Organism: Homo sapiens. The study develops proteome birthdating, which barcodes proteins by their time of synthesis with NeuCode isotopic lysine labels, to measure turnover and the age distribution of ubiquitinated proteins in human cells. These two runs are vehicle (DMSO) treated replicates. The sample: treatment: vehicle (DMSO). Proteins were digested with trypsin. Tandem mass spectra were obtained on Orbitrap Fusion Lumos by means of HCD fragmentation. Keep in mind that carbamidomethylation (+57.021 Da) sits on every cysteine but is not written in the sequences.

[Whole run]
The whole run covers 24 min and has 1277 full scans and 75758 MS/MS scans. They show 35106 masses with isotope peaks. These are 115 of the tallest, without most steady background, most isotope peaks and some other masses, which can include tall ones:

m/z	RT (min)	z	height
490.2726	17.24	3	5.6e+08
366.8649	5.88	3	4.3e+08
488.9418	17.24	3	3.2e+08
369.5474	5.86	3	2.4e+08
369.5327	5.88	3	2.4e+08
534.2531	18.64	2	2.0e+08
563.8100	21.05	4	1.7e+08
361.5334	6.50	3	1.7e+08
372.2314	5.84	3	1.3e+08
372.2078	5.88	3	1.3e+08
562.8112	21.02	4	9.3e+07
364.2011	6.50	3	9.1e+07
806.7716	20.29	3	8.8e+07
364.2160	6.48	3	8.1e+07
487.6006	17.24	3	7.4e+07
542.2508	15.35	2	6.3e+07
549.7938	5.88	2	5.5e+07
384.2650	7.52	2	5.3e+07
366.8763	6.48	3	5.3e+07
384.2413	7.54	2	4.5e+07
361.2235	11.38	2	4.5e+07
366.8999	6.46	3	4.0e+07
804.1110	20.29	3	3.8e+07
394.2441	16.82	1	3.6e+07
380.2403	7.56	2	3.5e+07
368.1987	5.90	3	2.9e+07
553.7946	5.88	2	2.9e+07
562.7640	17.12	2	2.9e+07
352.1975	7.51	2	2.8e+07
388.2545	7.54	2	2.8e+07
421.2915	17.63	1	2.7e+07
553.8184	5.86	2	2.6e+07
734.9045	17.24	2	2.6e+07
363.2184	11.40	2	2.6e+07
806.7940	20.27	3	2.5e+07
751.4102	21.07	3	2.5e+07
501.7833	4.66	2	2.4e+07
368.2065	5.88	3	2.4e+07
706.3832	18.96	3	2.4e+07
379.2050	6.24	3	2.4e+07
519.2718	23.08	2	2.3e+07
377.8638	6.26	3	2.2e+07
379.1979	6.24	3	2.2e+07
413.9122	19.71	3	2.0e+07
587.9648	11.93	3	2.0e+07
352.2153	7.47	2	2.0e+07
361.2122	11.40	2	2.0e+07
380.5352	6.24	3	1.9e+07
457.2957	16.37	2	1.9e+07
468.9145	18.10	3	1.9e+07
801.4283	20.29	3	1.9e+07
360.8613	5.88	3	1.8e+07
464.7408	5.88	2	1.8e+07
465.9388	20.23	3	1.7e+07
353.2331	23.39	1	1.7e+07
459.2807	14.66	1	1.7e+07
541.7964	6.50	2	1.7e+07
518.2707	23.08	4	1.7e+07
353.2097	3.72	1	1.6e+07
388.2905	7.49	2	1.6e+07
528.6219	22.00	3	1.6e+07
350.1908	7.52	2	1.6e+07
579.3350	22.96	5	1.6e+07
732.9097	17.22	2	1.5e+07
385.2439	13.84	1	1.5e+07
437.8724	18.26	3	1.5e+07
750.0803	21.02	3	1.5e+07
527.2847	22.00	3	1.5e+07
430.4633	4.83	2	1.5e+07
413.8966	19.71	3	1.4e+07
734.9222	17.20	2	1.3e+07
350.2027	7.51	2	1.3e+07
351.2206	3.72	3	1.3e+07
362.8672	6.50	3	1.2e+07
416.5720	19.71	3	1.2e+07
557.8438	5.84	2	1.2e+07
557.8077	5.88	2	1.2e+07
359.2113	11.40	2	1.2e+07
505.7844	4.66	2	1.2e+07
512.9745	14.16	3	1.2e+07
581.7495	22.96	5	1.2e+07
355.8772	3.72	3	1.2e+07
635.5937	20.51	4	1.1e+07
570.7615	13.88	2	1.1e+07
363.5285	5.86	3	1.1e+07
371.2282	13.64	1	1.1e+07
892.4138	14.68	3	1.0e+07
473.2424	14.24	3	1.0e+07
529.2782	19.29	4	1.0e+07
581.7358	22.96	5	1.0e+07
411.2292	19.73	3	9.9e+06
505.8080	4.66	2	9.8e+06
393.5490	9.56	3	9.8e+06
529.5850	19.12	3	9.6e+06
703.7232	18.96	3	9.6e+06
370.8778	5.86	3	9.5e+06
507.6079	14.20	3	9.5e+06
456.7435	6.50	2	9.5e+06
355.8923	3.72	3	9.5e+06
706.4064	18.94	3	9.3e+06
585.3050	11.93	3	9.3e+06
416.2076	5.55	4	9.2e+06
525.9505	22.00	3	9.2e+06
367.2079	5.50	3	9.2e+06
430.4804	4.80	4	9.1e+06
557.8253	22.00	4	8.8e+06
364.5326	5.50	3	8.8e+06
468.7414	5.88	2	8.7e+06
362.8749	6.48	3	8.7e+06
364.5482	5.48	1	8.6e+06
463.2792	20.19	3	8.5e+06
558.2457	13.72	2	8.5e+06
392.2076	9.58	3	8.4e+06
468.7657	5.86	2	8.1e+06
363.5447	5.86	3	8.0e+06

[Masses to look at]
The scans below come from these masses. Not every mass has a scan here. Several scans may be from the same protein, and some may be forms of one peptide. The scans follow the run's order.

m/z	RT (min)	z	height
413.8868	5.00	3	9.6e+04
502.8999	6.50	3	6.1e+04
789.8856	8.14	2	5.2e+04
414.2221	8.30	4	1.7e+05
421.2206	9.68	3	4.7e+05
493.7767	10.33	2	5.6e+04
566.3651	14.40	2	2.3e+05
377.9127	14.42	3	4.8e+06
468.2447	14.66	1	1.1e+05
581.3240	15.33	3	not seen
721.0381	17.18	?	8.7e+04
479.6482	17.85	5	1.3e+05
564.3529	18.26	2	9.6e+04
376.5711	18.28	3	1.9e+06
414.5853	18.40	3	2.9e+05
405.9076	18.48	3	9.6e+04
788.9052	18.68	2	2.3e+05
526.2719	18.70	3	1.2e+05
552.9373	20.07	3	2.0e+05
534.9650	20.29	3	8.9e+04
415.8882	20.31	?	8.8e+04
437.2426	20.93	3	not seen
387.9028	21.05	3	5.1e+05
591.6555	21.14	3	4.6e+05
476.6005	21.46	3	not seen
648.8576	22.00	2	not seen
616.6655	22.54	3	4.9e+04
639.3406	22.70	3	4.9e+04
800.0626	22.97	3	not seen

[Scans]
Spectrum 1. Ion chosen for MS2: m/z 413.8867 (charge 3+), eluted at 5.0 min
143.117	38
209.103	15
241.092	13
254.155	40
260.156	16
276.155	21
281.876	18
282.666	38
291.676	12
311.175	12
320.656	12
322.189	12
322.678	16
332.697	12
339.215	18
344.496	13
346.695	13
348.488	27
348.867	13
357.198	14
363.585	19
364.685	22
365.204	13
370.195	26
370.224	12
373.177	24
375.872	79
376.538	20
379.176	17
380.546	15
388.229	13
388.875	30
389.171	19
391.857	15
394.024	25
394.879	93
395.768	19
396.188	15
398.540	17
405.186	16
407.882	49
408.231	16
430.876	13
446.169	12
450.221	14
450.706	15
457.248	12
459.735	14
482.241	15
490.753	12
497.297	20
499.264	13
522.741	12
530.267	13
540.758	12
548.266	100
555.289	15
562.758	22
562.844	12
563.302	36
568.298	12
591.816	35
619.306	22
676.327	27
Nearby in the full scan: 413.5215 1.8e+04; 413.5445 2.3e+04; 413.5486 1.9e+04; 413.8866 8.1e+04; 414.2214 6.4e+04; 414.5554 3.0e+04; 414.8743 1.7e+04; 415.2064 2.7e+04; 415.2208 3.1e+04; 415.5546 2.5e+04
Matched peaks: 209.103 = b2, 276.155 = y2, 282.666 = b4++, 311.175 = b5++, 322.189 = b3, 346.695 = b6++, 407.882 = precursor-H2O+++, 459.735 = y8++, 548.266 = y5, 619.306 = y6, 676.327 = y7
Putative peptide: HALK(+114.04)GAGTNEK
Probability correct: 0.99
Close rivals: nothing close
Protein: Annexin A5 (ANXA5, P08758)

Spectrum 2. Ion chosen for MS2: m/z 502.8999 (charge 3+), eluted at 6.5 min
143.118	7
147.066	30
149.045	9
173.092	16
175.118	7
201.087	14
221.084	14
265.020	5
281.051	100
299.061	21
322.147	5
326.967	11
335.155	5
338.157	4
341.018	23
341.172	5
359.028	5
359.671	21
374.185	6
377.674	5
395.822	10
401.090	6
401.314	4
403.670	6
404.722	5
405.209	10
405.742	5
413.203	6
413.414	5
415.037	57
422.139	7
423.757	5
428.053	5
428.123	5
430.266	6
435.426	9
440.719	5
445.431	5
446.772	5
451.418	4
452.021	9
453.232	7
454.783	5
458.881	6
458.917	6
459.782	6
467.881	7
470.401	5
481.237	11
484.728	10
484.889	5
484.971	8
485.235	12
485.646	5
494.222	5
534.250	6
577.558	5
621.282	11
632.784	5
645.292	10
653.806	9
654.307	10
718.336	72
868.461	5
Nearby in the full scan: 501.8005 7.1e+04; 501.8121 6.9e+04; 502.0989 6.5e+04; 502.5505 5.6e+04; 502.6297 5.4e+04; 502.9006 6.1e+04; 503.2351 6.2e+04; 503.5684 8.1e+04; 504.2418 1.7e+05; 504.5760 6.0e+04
Matched peaks: 173.092 = a2, 175.118 = y1, 201.087 = b2, 322.147 = b5-H2O++, 359.671 = y6++, 405.209 = y3, 534.250 = y4, 621.282 = y5, 645.292 = y10-NH3++, 653.806 = y10++, 654.307 = y10++ isotope, 718.336 = y6
Putative peptide: AEMK(+114.04)SQPSETER
Probability correct: 0.99
Close rivals: nothing close
Protein: Integrin alpha-3 (ITGA3, P26006)

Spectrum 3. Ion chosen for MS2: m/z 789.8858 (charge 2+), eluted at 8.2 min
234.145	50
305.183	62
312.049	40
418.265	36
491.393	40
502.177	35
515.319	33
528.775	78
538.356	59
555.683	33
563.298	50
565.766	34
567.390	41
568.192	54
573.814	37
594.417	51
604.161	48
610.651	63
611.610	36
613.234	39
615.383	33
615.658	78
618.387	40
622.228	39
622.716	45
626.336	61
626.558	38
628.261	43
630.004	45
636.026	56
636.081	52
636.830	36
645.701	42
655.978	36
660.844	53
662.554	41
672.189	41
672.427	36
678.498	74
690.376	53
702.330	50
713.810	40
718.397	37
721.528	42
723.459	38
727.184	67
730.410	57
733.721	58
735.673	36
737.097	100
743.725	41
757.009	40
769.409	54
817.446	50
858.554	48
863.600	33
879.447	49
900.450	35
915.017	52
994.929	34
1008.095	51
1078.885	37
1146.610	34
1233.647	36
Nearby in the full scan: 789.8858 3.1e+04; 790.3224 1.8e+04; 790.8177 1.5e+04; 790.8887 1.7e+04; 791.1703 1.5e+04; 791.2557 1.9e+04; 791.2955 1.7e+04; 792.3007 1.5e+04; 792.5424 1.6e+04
Matched peaks: 234.145 = y2, 305.183 = y3, 418.265 = y4, 502.177 = b5-H2O, 515.319 = y5, 573.814 = y10++, 660.844 = y12++, 730.410 = y7, 817.446 = y8, 1146.610 = y10, 1233.647 = y11
Putative peptide: (+42.01)-SESSSK(+114.04)SSQPLASK
Probability correct: 0.99
Close rivals: nothing close
Protein: High mobility group protein HMG-I/HMG-Y (HMGA1, P17096)

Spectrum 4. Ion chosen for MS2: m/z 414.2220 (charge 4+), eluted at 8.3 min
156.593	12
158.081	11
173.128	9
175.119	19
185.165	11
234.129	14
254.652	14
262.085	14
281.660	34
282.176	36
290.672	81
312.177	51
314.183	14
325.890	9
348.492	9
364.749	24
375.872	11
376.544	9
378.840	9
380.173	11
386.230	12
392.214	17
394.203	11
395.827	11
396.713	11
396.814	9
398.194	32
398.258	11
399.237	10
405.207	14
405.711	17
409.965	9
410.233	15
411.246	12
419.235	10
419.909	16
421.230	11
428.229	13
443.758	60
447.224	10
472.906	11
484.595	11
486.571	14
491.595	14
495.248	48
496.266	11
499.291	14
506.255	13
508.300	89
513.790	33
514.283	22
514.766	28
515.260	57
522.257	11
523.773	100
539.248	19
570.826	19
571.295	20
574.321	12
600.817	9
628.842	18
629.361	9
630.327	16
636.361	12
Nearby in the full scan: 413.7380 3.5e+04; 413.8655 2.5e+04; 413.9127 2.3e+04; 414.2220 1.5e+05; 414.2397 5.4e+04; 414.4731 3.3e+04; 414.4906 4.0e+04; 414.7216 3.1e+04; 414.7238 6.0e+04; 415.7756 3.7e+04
Matched peaks: no assignments
Putative peptide: unassigned

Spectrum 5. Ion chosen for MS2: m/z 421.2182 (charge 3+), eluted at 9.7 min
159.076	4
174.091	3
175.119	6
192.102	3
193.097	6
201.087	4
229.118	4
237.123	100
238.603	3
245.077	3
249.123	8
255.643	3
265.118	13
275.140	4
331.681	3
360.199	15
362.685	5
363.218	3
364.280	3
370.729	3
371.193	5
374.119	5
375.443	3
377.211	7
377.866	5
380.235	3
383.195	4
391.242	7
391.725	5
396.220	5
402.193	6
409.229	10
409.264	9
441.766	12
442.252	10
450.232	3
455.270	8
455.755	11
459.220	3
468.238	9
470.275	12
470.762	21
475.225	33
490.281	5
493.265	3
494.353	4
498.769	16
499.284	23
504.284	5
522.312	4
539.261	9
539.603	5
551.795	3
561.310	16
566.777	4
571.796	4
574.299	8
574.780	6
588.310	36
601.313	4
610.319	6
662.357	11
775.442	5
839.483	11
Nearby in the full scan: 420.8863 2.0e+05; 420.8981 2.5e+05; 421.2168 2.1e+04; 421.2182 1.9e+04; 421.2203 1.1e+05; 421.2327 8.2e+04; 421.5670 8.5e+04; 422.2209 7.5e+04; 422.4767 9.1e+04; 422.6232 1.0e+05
Matched peaks: 175.119 = y1, 229.118 = b2, 331.681 = y5++, 504.284 = y3, 561.310 = y4, 574.780 = y9++, 662.357 = y5, 775.442 = y6
Putative peptide: IDEELTGK(+114.04)SR
Probability correct: 0.90
Close rivals: nothing close
Protein: Nuclear pore complex protein Nup85 (NUP85, Q9BW27)

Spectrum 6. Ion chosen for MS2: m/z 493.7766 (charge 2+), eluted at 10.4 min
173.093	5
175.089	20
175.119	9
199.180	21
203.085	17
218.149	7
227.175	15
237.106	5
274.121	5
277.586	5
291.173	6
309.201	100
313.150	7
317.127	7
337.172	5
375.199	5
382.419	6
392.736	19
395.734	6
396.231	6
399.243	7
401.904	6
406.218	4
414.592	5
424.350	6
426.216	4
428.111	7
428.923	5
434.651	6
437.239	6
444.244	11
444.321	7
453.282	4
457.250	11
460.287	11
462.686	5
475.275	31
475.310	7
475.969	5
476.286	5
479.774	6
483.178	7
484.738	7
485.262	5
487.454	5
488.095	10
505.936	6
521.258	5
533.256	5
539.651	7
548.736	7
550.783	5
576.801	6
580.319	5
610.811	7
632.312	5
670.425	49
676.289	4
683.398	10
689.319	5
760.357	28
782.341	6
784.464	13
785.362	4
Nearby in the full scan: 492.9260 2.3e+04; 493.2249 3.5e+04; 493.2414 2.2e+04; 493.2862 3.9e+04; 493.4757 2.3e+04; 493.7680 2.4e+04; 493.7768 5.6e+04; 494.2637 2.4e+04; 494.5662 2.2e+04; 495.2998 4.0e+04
Matched peaks: 175.089 = a2, 203.085 = b2, 218.149 = y2, 317.127 = b3, 392.736 = y6++, 453.282 = internal PLK(+114.04), 460.287 = y3, 485.262 = precursor-NH3++, 670.425 = y5, 784.464 = y6
Putative peptide: AMNPLK(+114.04)AK
Probability correct: 0.90
Close rivals: nothing close
Protein: Myoferlin (MYOF, Q9NZM1)

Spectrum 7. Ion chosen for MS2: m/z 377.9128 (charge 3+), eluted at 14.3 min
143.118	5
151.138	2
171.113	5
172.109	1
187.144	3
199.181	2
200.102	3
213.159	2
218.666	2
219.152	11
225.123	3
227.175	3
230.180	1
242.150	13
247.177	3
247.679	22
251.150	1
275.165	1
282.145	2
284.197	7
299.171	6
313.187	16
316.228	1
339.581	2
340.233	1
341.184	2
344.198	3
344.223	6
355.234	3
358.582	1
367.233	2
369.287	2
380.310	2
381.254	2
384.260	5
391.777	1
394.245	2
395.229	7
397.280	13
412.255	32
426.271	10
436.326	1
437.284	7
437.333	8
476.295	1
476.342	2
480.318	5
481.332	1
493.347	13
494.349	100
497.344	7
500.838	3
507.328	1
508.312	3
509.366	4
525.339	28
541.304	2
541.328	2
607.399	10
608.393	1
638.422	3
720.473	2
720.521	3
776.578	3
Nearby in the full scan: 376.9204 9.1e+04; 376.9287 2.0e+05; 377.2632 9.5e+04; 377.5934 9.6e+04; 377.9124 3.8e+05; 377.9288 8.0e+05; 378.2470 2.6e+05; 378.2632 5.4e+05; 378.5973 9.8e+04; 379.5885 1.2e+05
Matched peaks: 282.145 = b3-NH3, 284.197 = internal LIG, 299.171 = b3, 384.260 = a4, 394.245 = b4-H2O, 395.229 = b4-NH3, 412.255 = b4, 497.344 = a5, 507.328 = b5-H2O, 508.312 = b5-NH3, 525.339 = b5, 720.473 = y6
Putative peptide: ALNLIGKKFK
Probability correct: 0.80
Close rivals: nothing close
Protein: A-kinase anchor protein 1, mitochondrial (AKAP1, Q92667), if the peptide is right

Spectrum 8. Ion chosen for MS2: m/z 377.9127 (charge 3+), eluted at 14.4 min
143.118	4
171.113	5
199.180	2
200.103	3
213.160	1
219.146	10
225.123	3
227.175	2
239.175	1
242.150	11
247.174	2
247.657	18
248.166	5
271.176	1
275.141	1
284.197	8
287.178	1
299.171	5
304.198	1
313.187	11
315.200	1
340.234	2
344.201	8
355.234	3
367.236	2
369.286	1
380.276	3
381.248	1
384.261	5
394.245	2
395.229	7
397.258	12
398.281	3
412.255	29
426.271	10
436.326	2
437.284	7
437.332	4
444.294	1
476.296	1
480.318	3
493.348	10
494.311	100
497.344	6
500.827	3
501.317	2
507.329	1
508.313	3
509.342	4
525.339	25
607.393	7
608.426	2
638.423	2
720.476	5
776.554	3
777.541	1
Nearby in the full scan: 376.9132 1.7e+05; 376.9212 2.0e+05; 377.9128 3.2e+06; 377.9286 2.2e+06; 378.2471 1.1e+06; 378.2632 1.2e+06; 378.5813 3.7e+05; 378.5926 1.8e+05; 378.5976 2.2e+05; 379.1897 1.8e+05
Matched peaks: 271.176 = a3, 284.197 = internal LIG, 299.171 = b3, 304.198 = y5++, 384.261 = a4, 394.245 = b4-H2O, 395.229 = b4-NH3, 412.255 = b4, 497.344 = a5, 507.329 = b5-H2O, 508.313 = b5-NH3, 525.339 = b5, 607.393 = y5, 720.476 = y6
Putative peptide: ALNLIGKKFK
Probability correct: 0.90
Close rivals: nothing close
Protein: A-kinase anchor protein 1, mitochondrial (AKAP1, Q92667)

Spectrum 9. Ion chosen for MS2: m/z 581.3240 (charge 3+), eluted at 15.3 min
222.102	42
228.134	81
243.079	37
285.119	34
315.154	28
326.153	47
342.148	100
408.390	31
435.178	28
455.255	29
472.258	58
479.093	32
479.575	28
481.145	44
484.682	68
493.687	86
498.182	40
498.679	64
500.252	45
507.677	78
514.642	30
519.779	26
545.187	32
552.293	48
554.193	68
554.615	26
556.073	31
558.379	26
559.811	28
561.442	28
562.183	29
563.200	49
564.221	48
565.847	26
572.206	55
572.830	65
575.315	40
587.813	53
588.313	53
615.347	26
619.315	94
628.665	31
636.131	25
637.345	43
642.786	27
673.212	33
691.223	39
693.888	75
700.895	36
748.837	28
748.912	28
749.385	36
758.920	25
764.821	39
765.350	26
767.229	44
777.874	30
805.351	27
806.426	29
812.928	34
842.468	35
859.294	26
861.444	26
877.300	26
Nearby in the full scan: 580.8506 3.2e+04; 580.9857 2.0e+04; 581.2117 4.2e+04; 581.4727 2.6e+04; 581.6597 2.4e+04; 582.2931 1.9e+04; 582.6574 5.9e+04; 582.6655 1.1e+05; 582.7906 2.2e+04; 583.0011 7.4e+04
Matched peaks: 228.134 = b2, 552.293 = y9++, 575.315 = precursor-H2O+++, 587.813 = y10++, 588.313 = y10++ isotope, 619.315 = y6, 637.345 = y11++, 693.888 = y12++, 748.912 = y13-H2O++, 861.444 = y8
Putative peptide: VQQLVAK(+114.04)ELGQTGTR
Probability correct: 0.99
Close rivals: nothing close
Protein: Lipid droplet-regulating VLDL assembly factor AUP1 (AUP1, Q9Y679)

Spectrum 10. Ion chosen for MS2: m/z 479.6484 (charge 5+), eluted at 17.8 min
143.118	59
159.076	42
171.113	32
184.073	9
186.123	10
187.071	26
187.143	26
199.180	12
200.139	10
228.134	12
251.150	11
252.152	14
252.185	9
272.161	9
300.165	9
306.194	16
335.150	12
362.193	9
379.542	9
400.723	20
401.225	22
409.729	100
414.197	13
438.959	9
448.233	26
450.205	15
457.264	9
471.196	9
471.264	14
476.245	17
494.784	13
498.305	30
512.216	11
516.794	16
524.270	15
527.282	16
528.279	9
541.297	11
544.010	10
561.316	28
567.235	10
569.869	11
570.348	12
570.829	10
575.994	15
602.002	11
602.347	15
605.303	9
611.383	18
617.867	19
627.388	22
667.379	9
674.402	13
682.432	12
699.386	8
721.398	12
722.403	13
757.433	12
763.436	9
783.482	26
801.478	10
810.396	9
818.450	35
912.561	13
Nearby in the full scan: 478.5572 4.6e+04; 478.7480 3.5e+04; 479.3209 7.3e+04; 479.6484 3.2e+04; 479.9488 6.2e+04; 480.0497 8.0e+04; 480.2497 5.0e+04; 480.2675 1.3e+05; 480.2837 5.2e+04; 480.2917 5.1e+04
Matched peaks: 143.118 = a2, 171.113 = b2, 272.161 = internal GIT, 400.723 = y7-H2O++, 409.729 = y7++, 457.264 = y8-H2O++, 476.245 = precursor-NH3^5, 516.794 = y9++, 721.398 = y6, 818.450 = y7
Putative peptide: AVDEK(+114.04)GWEYGITIPPDHKPK
Probability correct: 0.60
Close rivals: nothing close
Protein: Myoferlin (MYOF, Q9NZM1), if the peptide is right

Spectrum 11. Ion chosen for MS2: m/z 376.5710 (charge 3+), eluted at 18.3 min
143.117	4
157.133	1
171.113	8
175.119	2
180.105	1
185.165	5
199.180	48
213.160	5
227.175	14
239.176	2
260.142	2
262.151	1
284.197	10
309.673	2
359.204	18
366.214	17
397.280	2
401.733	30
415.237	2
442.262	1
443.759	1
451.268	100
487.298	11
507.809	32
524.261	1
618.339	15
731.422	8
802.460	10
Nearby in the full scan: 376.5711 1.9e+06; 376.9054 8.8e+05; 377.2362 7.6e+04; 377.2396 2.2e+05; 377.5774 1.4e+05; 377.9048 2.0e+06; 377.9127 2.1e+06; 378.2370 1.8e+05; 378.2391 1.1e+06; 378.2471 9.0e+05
Matched peaks: 143.117 = internal VA-CO, 171.113 = internal VA, 175.119 = y1, 180.105 = y3++, 185.165 = internal IV-CO, 199.180 = a2, 213.160 = internal IV, 227.175 = b2, 260.142 = internal MK, 262.151 = y2, 284.197 = internal IVA, 309.673 = y5++, 359.204 = y3, 366.214 = y6++, 397.280 = b4, 401.733 = y7++, 415.237 = internal VALM, 442.262 = y8-H2O++, 451.268 = y8++, 487.298 = y4, 507.809 = y9++, 618.339 = y5, 731.422 = y6, 802.460 = y7
Putative peptide: LIVALMKPSR
Probability correct: 0.99
Close rivals: nothing close
Protein: Annexin A5 (ANXA5, P08758)

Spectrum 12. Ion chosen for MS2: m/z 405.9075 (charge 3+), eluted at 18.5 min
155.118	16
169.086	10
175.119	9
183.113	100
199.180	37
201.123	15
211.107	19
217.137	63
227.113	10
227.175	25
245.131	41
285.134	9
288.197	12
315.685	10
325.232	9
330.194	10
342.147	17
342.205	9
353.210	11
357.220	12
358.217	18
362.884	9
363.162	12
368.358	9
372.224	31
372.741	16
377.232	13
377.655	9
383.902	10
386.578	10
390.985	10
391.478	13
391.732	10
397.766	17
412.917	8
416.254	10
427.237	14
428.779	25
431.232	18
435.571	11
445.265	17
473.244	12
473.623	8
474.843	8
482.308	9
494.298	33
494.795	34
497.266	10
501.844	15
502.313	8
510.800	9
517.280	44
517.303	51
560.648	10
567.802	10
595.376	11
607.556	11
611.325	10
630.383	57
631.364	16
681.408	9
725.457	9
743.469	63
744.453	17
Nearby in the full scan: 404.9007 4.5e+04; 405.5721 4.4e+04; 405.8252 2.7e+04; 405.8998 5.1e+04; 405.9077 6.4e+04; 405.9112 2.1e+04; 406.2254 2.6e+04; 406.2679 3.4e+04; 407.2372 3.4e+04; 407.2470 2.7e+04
Matched peaks: 201.123 = a2, 211.107 = b2-H2O, 288.197 = y2, 342.147 = b3-H2O, 342.205 = y3-NH3, 358.217 = internal MIL, 416.254 = y4, 428.779 = y8++, 473.244 = b4, 494.298 = y9++, 494.795 = y9++ isotope, 517.303 = y5, 630.383 = y6, 681.408 = b6-H2O, 725.457 = y7-H2O, 743.469 = y7
Putative peptide: EVMILITGAHK(+4.03)
Probability correct: 0.99
Close rivals: nothing close
Protein: Glucosamine-6-phosphate deaminase 1 (GNPDA1, P46926) (or a close relative)

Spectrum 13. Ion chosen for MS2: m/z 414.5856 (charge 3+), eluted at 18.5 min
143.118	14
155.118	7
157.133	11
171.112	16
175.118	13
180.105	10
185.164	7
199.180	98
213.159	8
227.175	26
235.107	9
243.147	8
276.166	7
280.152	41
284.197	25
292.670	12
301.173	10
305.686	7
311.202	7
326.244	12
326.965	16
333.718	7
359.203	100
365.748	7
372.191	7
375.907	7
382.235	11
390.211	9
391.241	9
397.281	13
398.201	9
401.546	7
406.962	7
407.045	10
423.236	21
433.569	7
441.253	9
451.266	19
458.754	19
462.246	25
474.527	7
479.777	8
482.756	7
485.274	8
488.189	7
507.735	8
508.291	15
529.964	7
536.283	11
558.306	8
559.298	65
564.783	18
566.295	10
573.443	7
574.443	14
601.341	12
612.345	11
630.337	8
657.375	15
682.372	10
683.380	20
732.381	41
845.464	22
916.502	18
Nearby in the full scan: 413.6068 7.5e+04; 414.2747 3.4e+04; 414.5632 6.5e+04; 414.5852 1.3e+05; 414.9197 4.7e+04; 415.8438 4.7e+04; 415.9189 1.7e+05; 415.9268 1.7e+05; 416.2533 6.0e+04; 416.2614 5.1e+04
Relative to scan 11, the neutral mass is about 114.04 Da heavier. Recurring here: scan 11's b2, b4, y1, y3 and y3++. Shifted by that mass, divided by the ion's charge: that scan's y4 to 601.341, y5 to 732.381, y6 to 845.464, y6++ to 423.236, y7 to 916.502.
Matched peaks: 143.118 = internal VA-CO, 171.112 = internal VA, 175.118 = y1, 180.105 = y3++, 185.164 = internal IV-CO, 199.180 = a2, 213.159 = internal IV, 227.175 = b2, 284.197 = internal IVA, 301.173 = y4++, 326.244 = b3, 359.203 = y3, 397.281 = b4, 423.236 = y6++, 458.754 = y7++, 508.291 = y8++, 558.306 = internal ALMK(+114.04), 601.341 = y4, 732.381 = y5, 845.464 = y6, 916.502 = y7
Putative peptide: LIVALMK(+114.04)PSR
Probability correct: 0.99
Close rivals: nothing close
Protein: Annexin A5 (ANXA5, P08758)

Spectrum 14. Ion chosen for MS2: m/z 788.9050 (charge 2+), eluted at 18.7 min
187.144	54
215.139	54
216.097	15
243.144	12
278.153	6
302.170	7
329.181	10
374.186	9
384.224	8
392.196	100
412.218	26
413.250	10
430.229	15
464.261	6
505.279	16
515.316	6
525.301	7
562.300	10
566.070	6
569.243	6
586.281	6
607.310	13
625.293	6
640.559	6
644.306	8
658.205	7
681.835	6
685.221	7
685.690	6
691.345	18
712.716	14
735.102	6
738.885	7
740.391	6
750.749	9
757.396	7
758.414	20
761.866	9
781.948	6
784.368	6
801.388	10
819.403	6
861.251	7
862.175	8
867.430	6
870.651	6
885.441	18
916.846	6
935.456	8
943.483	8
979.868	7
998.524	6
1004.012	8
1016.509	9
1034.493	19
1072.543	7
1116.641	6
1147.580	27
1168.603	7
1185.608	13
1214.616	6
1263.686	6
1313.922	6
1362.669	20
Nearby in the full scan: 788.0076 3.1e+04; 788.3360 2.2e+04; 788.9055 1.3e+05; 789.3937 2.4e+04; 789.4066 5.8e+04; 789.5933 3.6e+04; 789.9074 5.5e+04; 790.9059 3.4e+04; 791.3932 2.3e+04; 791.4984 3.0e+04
Matched peaks: 187.144 = a2, 215.139 = b2, 216.097 = internal SQ, 302.170 = b3, 329.181 = internal LSQ, 374.186 = y2-H2O, 392.196 = y2, 412.218 = b4-H2O, 413.250 = internal GIK(+114.04), 430.229 = b4, 505.279 = y3, 525.301 = b5-H2O, 562.300 = y4, 681.835 = y11++, 691.345 = y5, 740.391 = b7-H2O, 801.388 = y6-H2O, 819.403 = y6, 1034.493 = y8, 1147.580 = y9, 1185.608 = b11, 1362.669 = y11
Putative peptide: TLSQLSQQEGIK(+114.04)M
Probability correct: 0.99
Close rivals: nothing close
Protein: TGF-beta receptor type-1 (TGFBR1, P36897)

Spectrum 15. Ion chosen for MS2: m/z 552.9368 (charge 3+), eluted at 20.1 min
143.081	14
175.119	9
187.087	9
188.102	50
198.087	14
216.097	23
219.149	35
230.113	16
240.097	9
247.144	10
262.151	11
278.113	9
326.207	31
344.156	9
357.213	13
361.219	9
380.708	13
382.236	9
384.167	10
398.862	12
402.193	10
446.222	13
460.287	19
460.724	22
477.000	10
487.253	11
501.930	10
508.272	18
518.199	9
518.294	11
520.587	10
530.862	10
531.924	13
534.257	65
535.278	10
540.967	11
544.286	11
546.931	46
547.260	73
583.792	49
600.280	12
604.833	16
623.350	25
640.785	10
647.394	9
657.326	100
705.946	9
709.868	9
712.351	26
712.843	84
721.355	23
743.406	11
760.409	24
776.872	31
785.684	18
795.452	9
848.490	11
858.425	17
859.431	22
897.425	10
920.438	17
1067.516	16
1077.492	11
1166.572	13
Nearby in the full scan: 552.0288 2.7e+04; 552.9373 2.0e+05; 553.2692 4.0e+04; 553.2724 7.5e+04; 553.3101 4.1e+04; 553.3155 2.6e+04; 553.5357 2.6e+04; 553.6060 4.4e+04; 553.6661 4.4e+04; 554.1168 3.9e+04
Matched peaks: 175.119 = y1, 188.102 = a2, 198.087 = b2-H2O, 216.097 = b2, 219.149 = internal FV-CO, 230.113 = internal TQ, 247.144 = internal FV, 262.151 = y2, 344.156 = b3, 361.219 = y3, 380.708 = y6++, 460.287 = y4, 460.724 = y7++, 534.257 = y8++, 546.931 = precursor-H2O+++, 547.260 = precursor-NH3+++, 583.792 = y9++, 623.350 = y5, 657.326 = y10++, 712.351 = y11-H2O++, 712.843 = y11-NH3++, 721.355 = y11++, 760.409 = y6, 920.438 = y7, 1067.516 = y8, 1166.572 = y9
Putative peptide: NTQFVFCHYVVSR
Probability correct: 0.99
Close rivals: nothing close
Protein: Sterol 26-hydroxylase, mitochondrial (CYP27A1, Q02318)

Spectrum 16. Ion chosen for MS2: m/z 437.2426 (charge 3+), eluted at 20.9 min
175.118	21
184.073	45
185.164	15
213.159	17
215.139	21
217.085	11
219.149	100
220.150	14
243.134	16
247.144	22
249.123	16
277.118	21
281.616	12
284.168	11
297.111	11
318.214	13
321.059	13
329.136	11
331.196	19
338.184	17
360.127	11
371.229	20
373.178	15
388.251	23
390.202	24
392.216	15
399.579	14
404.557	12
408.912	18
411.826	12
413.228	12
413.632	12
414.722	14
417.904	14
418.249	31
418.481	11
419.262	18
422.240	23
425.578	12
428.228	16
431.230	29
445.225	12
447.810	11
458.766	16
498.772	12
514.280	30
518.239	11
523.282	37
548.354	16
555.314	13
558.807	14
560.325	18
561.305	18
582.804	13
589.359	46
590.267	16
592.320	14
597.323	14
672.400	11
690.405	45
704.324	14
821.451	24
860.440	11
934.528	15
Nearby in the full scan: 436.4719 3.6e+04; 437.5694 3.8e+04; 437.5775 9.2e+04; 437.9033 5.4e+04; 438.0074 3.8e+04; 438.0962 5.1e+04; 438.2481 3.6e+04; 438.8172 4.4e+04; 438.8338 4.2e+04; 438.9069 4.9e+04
Matched peaks: 219.149 = a2, 247.144 = b2, 371.229 = y3-H2O, 390.202 = internal FEL, 458.766 = y8-H2O++, 523.282 = y9-H2O++, 589.359 = y5, 672.400 = y6-H2O, 690.405 = y6, 821.451 = y7, 934.528 = y8
Putative peptide: VFELMTSLHTK(+4.03)
Probability correct: 0.99
Close rivals: nothing close
Protein: Proteasome activator complex subunit 1 (PSME1, Q06323)

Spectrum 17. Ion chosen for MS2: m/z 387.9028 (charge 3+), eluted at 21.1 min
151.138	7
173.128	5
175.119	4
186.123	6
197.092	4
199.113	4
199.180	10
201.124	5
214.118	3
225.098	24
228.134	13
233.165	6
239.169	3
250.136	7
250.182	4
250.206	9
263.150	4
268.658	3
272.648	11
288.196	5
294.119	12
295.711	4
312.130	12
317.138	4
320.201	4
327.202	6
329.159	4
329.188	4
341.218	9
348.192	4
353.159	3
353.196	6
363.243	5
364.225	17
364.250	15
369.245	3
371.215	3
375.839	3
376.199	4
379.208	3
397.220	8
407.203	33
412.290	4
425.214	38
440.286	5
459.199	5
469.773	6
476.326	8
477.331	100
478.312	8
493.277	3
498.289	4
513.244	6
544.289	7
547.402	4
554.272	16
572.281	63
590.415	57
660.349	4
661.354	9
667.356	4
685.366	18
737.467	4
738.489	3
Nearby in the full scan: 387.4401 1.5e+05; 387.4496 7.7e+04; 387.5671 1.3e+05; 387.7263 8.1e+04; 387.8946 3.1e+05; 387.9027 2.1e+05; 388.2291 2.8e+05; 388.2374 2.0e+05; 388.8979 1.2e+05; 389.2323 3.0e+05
Matched peaks: 151.138 = y1, 173.128 = internal SI-CO, 186.123 = internal NV-CO, 201.124 = internal SI, 214.118 = internal NV, 225.098 = b2, 228.134 = internal IN, 239.169 = y4++, 250.206 = y2, 294.119 = b3-H2O, 295.711 = y5++, 312.130 = b3, 327.202 = internal INV, 341.218 = internal LIN, 348.192 = internal SIF, 364.250 = y3, 369.245 = y6++, 397.220 = a4, 407.203 = b4-H2O, 425.214 = b4, 440.286 = internal LINV, 477.331 = y4, 544.289 = a5, 554.272 = b5-H2O, 572.281 = b5, 590.415 = y5, 667.356 = b6-H2O, 685.366 = b6
Putative peptide: SHSIFLINVK(+4.03)
Probability correct: 0.99
Close rivals: nothing close
Protein: Kinesin-1 heavy chain (KIF5B, P33176)

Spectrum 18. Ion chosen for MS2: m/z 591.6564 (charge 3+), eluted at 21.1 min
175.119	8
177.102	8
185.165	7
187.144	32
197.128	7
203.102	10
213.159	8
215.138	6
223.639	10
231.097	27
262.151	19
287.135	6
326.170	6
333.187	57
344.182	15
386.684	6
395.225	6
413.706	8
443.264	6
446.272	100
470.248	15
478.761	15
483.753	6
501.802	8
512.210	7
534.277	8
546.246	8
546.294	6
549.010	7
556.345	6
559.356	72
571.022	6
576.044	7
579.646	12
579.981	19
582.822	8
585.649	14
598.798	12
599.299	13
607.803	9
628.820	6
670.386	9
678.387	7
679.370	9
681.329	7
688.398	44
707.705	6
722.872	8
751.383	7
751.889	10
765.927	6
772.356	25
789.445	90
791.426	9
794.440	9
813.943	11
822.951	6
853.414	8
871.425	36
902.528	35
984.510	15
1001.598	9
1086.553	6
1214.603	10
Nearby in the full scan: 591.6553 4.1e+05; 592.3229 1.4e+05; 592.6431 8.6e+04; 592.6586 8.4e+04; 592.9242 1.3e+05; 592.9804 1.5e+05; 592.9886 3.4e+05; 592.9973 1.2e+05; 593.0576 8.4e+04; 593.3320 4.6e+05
Matched peaks: 175.119 = y1, 185.165 = internal VL-CO, 187.144 = internal LT-CO, 197.128 = internal LT-H2O, 203.102 = internal TE-CO, 213.159 = internal VL, 215.138 = internal LT, 223.639 = y4++, 231.097 = internal TE, 262.151 = y2, 287.135 = b4, 326.170 = internal LTE-H2O, 333.187 = y3, 344.182 = internal LTE, 386.684 = b7++, 395.225 = y7++, 446.272 = y4, 483.753 = b9-H2O++, 512.210 = b6-H2O, 534.277 = b10-H2O++, 556.345 = internal K(+114.04)VLT, 559.356 = y5, 585.649 = precursor-H2O+++, 598.798 = b11-H2O++, 599.299 = b11-H2O++ isotope, 607.803 = b11++, 670.386 = y6-H2O, 688.398 = y6, 772.356 = b7, 789.445 = y7, 794.440 = y13++, 813.943 = y14-H2O++, 822.951 = y14++, 853.414 = b8-H2O, 871.425 = b8, 902.528 = y8, 984.510 = b9, 1001.598 = y9, 1214.603 = b11
Putative peptide: GAGTNEK(+114.04)VLTEIIASR
Probability correct: 0.99
Close rivals: nothing close
Protein: Annexin A5 (ANXA5, P08758)

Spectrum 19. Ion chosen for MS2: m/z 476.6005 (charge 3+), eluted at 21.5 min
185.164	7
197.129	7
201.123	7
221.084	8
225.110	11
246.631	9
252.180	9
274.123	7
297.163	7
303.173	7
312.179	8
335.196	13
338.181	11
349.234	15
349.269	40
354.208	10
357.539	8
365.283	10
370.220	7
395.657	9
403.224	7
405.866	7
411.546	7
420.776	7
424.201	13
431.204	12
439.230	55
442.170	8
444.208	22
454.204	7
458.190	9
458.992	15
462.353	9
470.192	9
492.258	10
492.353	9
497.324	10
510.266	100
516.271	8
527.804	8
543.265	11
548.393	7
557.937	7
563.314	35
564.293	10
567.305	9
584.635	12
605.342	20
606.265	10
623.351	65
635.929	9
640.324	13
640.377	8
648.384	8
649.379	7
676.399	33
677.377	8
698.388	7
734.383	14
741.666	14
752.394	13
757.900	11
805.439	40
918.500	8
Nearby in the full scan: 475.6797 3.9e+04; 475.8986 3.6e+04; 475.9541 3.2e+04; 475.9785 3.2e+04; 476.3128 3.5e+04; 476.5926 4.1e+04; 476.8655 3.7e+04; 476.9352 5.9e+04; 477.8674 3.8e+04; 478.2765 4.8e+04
Matched peaks: no assignments
Putative peptide: no peptide assigned

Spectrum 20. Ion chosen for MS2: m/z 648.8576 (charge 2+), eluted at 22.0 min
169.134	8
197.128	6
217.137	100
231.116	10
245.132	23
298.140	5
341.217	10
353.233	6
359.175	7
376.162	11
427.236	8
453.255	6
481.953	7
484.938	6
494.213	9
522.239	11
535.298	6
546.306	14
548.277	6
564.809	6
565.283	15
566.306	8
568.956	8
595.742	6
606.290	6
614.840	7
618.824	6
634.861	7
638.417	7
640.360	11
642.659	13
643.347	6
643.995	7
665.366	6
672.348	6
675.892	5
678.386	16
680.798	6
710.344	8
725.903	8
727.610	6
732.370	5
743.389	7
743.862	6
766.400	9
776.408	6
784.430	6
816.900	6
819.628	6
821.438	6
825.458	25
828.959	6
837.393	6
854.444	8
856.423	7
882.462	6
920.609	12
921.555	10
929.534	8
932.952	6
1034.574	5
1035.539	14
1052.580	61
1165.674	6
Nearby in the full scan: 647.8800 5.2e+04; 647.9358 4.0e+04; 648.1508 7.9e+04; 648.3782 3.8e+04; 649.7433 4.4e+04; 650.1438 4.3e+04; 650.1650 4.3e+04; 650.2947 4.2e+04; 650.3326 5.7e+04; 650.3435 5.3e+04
Matched peaks: 217.137 = a2, 245.132 = b2, 341.217 = internal IGGL, 359.175 = b4, 548.277 = y4-NH3, 565.283 = b10-NH3++, 678.386 = y5, 825.458 = y6, 1052.580 = y9, 1165.674 = y10
Putative peptide: MIGGLFIYNHK(+4.03)
Probability correct: 0.99
Close rivals: nothing close
Protein: AP-2 complex subunit mu (AP2M1, Q96CW1)

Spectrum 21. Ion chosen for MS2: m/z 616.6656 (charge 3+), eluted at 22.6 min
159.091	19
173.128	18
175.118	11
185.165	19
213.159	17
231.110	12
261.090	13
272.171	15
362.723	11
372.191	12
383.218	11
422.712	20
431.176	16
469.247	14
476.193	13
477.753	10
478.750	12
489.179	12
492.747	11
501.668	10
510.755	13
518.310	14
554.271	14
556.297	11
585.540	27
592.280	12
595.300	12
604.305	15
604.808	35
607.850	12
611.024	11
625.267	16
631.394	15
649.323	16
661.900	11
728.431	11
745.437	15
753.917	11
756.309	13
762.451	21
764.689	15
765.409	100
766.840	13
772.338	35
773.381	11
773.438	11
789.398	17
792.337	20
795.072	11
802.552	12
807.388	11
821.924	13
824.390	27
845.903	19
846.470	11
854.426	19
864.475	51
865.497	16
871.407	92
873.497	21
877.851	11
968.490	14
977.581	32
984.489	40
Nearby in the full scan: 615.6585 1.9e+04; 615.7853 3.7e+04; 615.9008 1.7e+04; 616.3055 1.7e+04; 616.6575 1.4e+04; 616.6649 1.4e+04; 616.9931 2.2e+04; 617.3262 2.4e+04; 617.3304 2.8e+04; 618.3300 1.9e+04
Matched peaks: 383.218 = y7++, 431.176 = internal TEEA, 492.747 = b10++, 518.310 = y5-NH3, 625.267 = b7, 772.338 = b8, 871.407 = b9, 977.581 = y9, 984.489 = b10
Putative peptide: NSSHAGAFVIVTEEAIAK(+4.03)
Probability correct: 0.35
Close rivals: nothing close
Protein: Alanine--tRNA ligase, cytoplasmic (AARS1, P49588), if the peptide is right

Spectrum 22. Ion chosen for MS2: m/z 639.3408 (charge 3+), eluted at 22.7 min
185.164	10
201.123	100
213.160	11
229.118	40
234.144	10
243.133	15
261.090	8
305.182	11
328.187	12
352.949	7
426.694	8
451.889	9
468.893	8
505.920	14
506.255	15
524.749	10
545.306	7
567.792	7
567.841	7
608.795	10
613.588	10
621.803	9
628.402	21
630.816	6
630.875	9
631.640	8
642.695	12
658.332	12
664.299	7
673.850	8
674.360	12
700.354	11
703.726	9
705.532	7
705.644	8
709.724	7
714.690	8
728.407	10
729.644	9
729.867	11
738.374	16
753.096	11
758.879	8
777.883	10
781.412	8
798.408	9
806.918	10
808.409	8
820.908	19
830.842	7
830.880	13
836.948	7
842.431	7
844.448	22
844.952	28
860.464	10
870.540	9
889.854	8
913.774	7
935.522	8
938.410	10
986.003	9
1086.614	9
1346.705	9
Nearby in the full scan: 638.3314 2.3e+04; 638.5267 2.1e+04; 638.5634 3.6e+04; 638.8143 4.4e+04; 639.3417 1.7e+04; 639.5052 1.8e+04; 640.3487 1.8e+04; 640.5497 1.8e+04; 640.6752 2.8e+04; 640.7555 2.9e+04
Matched peaks: 201.123 = a2, 229.118 = b2, 234.144 = y2, 305.182 = y3, 328.187 = b3, 628.402 = y6, 673.850 = y11++, 729.867 = y12-NH3++, 738.374 = y12++, 844.448 = y14++, 844.952 = y14++ isotope, 870.540 = y7, 1086.614 = y9, 1346.705 = y11
Putative peptide: DIVIEMEDTK(+114.04)PLLASK
Probability correct: 0.99
Close rivals: nothing close
Protein: Myoferlin (MYOF, Q9NZM1)

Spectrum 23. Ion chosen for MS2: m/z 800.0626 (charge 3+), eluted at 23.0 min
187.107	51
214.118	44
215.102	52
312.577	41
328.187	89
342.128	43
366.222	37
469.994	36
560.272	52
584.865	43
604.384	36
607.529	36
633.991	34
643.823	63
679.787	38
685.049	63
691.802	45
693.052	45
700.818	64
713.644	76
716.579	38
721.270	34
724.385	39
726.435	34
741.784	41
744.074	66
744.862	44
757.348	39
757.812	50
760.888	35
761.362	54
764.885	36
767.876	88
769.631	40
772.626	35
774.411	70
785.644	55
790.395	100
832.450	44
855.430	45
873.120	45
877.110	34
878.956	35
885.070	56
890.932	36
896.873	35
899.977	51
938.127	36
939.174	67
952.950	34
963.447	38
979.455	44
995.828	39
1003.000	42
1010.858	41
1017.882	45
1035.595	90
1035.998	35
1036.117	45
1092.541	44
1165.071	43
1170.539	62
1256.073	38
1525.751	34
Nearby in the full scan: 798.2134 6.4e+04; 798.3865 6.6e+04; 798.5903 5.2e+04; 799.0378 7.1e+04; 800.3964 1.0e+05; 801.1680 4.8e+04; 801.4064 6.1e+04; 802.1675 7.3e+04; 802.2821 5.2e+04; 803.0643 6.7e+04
Matched peaks: 187.107 = a2, 215.102 = b2, 328.187 = b3, 724.385 = y6, 855.430 = y7, 979.455 = y16++, 1035.998 = y17++, 1092.541 = y18++, 1170.539 = y10, 1525.751 = b13-H2O
Putative peptide: DVILDEK(+114.04)SITGEEMSDIYVK
Probability correct: 0.90
Close rivals: nothing close
Protein: Myoferlin (MYOF, Q9NZM1)

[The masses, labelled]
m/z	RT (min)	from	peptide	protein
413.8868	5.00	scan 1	HALK(+114.04)GAGTNEK	ANXA5
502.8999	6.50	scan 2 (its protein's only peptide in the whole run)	AEMK(+114.04)SQPSETER	ITGA3 (rests on one peptide)
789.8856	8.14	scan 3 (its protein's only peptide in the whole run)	(+42.01)-SESSSK(+114.04)SSQPLASK	HMGA1 (rests on one peptide)
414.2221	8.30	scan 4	unknown	-
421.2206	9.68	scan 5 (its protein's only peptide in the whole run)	IDEELTGK(+114.04)SR	NUP85 (rests on one peptide)
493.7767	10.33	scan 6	AMNPLK(+114.04)AK	MYOF
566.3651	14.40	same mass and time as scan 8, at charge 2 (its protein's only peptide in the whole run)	ALNLIGKKFK	AKAP1 (rests on one peptide)
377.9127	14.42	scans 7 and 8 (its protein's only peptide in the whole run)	ALNLIGKKFK	AKAP1 (rests on one peptide)
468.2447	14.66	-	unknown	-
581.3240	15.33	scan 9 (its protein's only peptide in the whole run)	VQQLVAK(+114.04)ELGQTGTR	AUP1 (rests on one peptide)
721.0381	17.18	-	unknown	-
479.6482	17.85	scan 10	AVDEK(+114.04)GWEYGITIPPDHKPK (uncertain)	MYOF, if the peptide is right
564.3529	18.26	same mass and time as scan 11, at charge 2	LIVALMKPSR	ANXA5
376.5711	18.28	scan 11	LIVALMKPSR	ANXA5
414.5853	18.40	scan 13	LIVALMK(+114.04)PSR	ANXA5
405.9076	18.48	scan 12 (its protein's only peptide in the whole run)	EVMILITGAHK(+4.03)	GNPDA1 (or a close relative) (rests on one peptide)
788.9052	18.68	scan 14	TLSQLSQQEGIK(+114.04)M	TGFBR1
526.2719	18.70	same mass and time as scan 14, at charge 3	TLSQLSQQEGIK(+114.04)M	TGFBR1
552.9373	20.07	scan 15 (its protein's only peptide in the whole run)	NTQFVFCHYVVSR	CYP27A1 (rests on one peptide)
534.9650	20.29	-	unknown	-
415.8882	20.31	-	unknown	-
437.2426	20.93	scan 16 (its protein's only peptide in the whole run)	VFELMTSLHTK(+4.03)	PSME1 (rests on one peptide)
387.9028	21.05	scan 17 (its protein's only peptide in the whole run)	SHSIFLINVK(+4.03)	KIF5B (rests on one peptide)
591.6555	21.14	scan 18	GAGTNEK(+114.04)VLTEIIASR	ANXA5
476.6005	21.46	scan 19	unknown	-
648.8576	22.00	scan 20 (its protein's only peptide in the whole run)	MIGGLFIYNHK(+4.03)	AP2M1 (rests on one peptide)
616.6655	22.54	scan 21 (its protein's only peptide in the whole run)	NSSHAGAFVIVTEEAIAK(+4.03) (only a guess)	AARS1, if the peptide is right (rests on one peptide)
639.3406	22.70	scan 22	DIVIEMEDTK(+114.04)PLLASK	MYOF
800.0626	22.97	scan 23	DVILDEK(+114.04)SITGEEMSDIYVK	MYOF

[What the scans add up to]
- Scans 1, 11, 13 and 18: 3 peptides of Annexin A5 (ANXA5, P08758). These scans cover residues 80-89 and 98-117 of its 320 residues.
- Scans 6, 22 and 23: 3 peptides of Myoferlin (MYOF, Q9NZM1). These scans cover residues 1427-1442, 1799-1818 and 1929-1936 of its 2061 residues. Scan 10 may belong here too.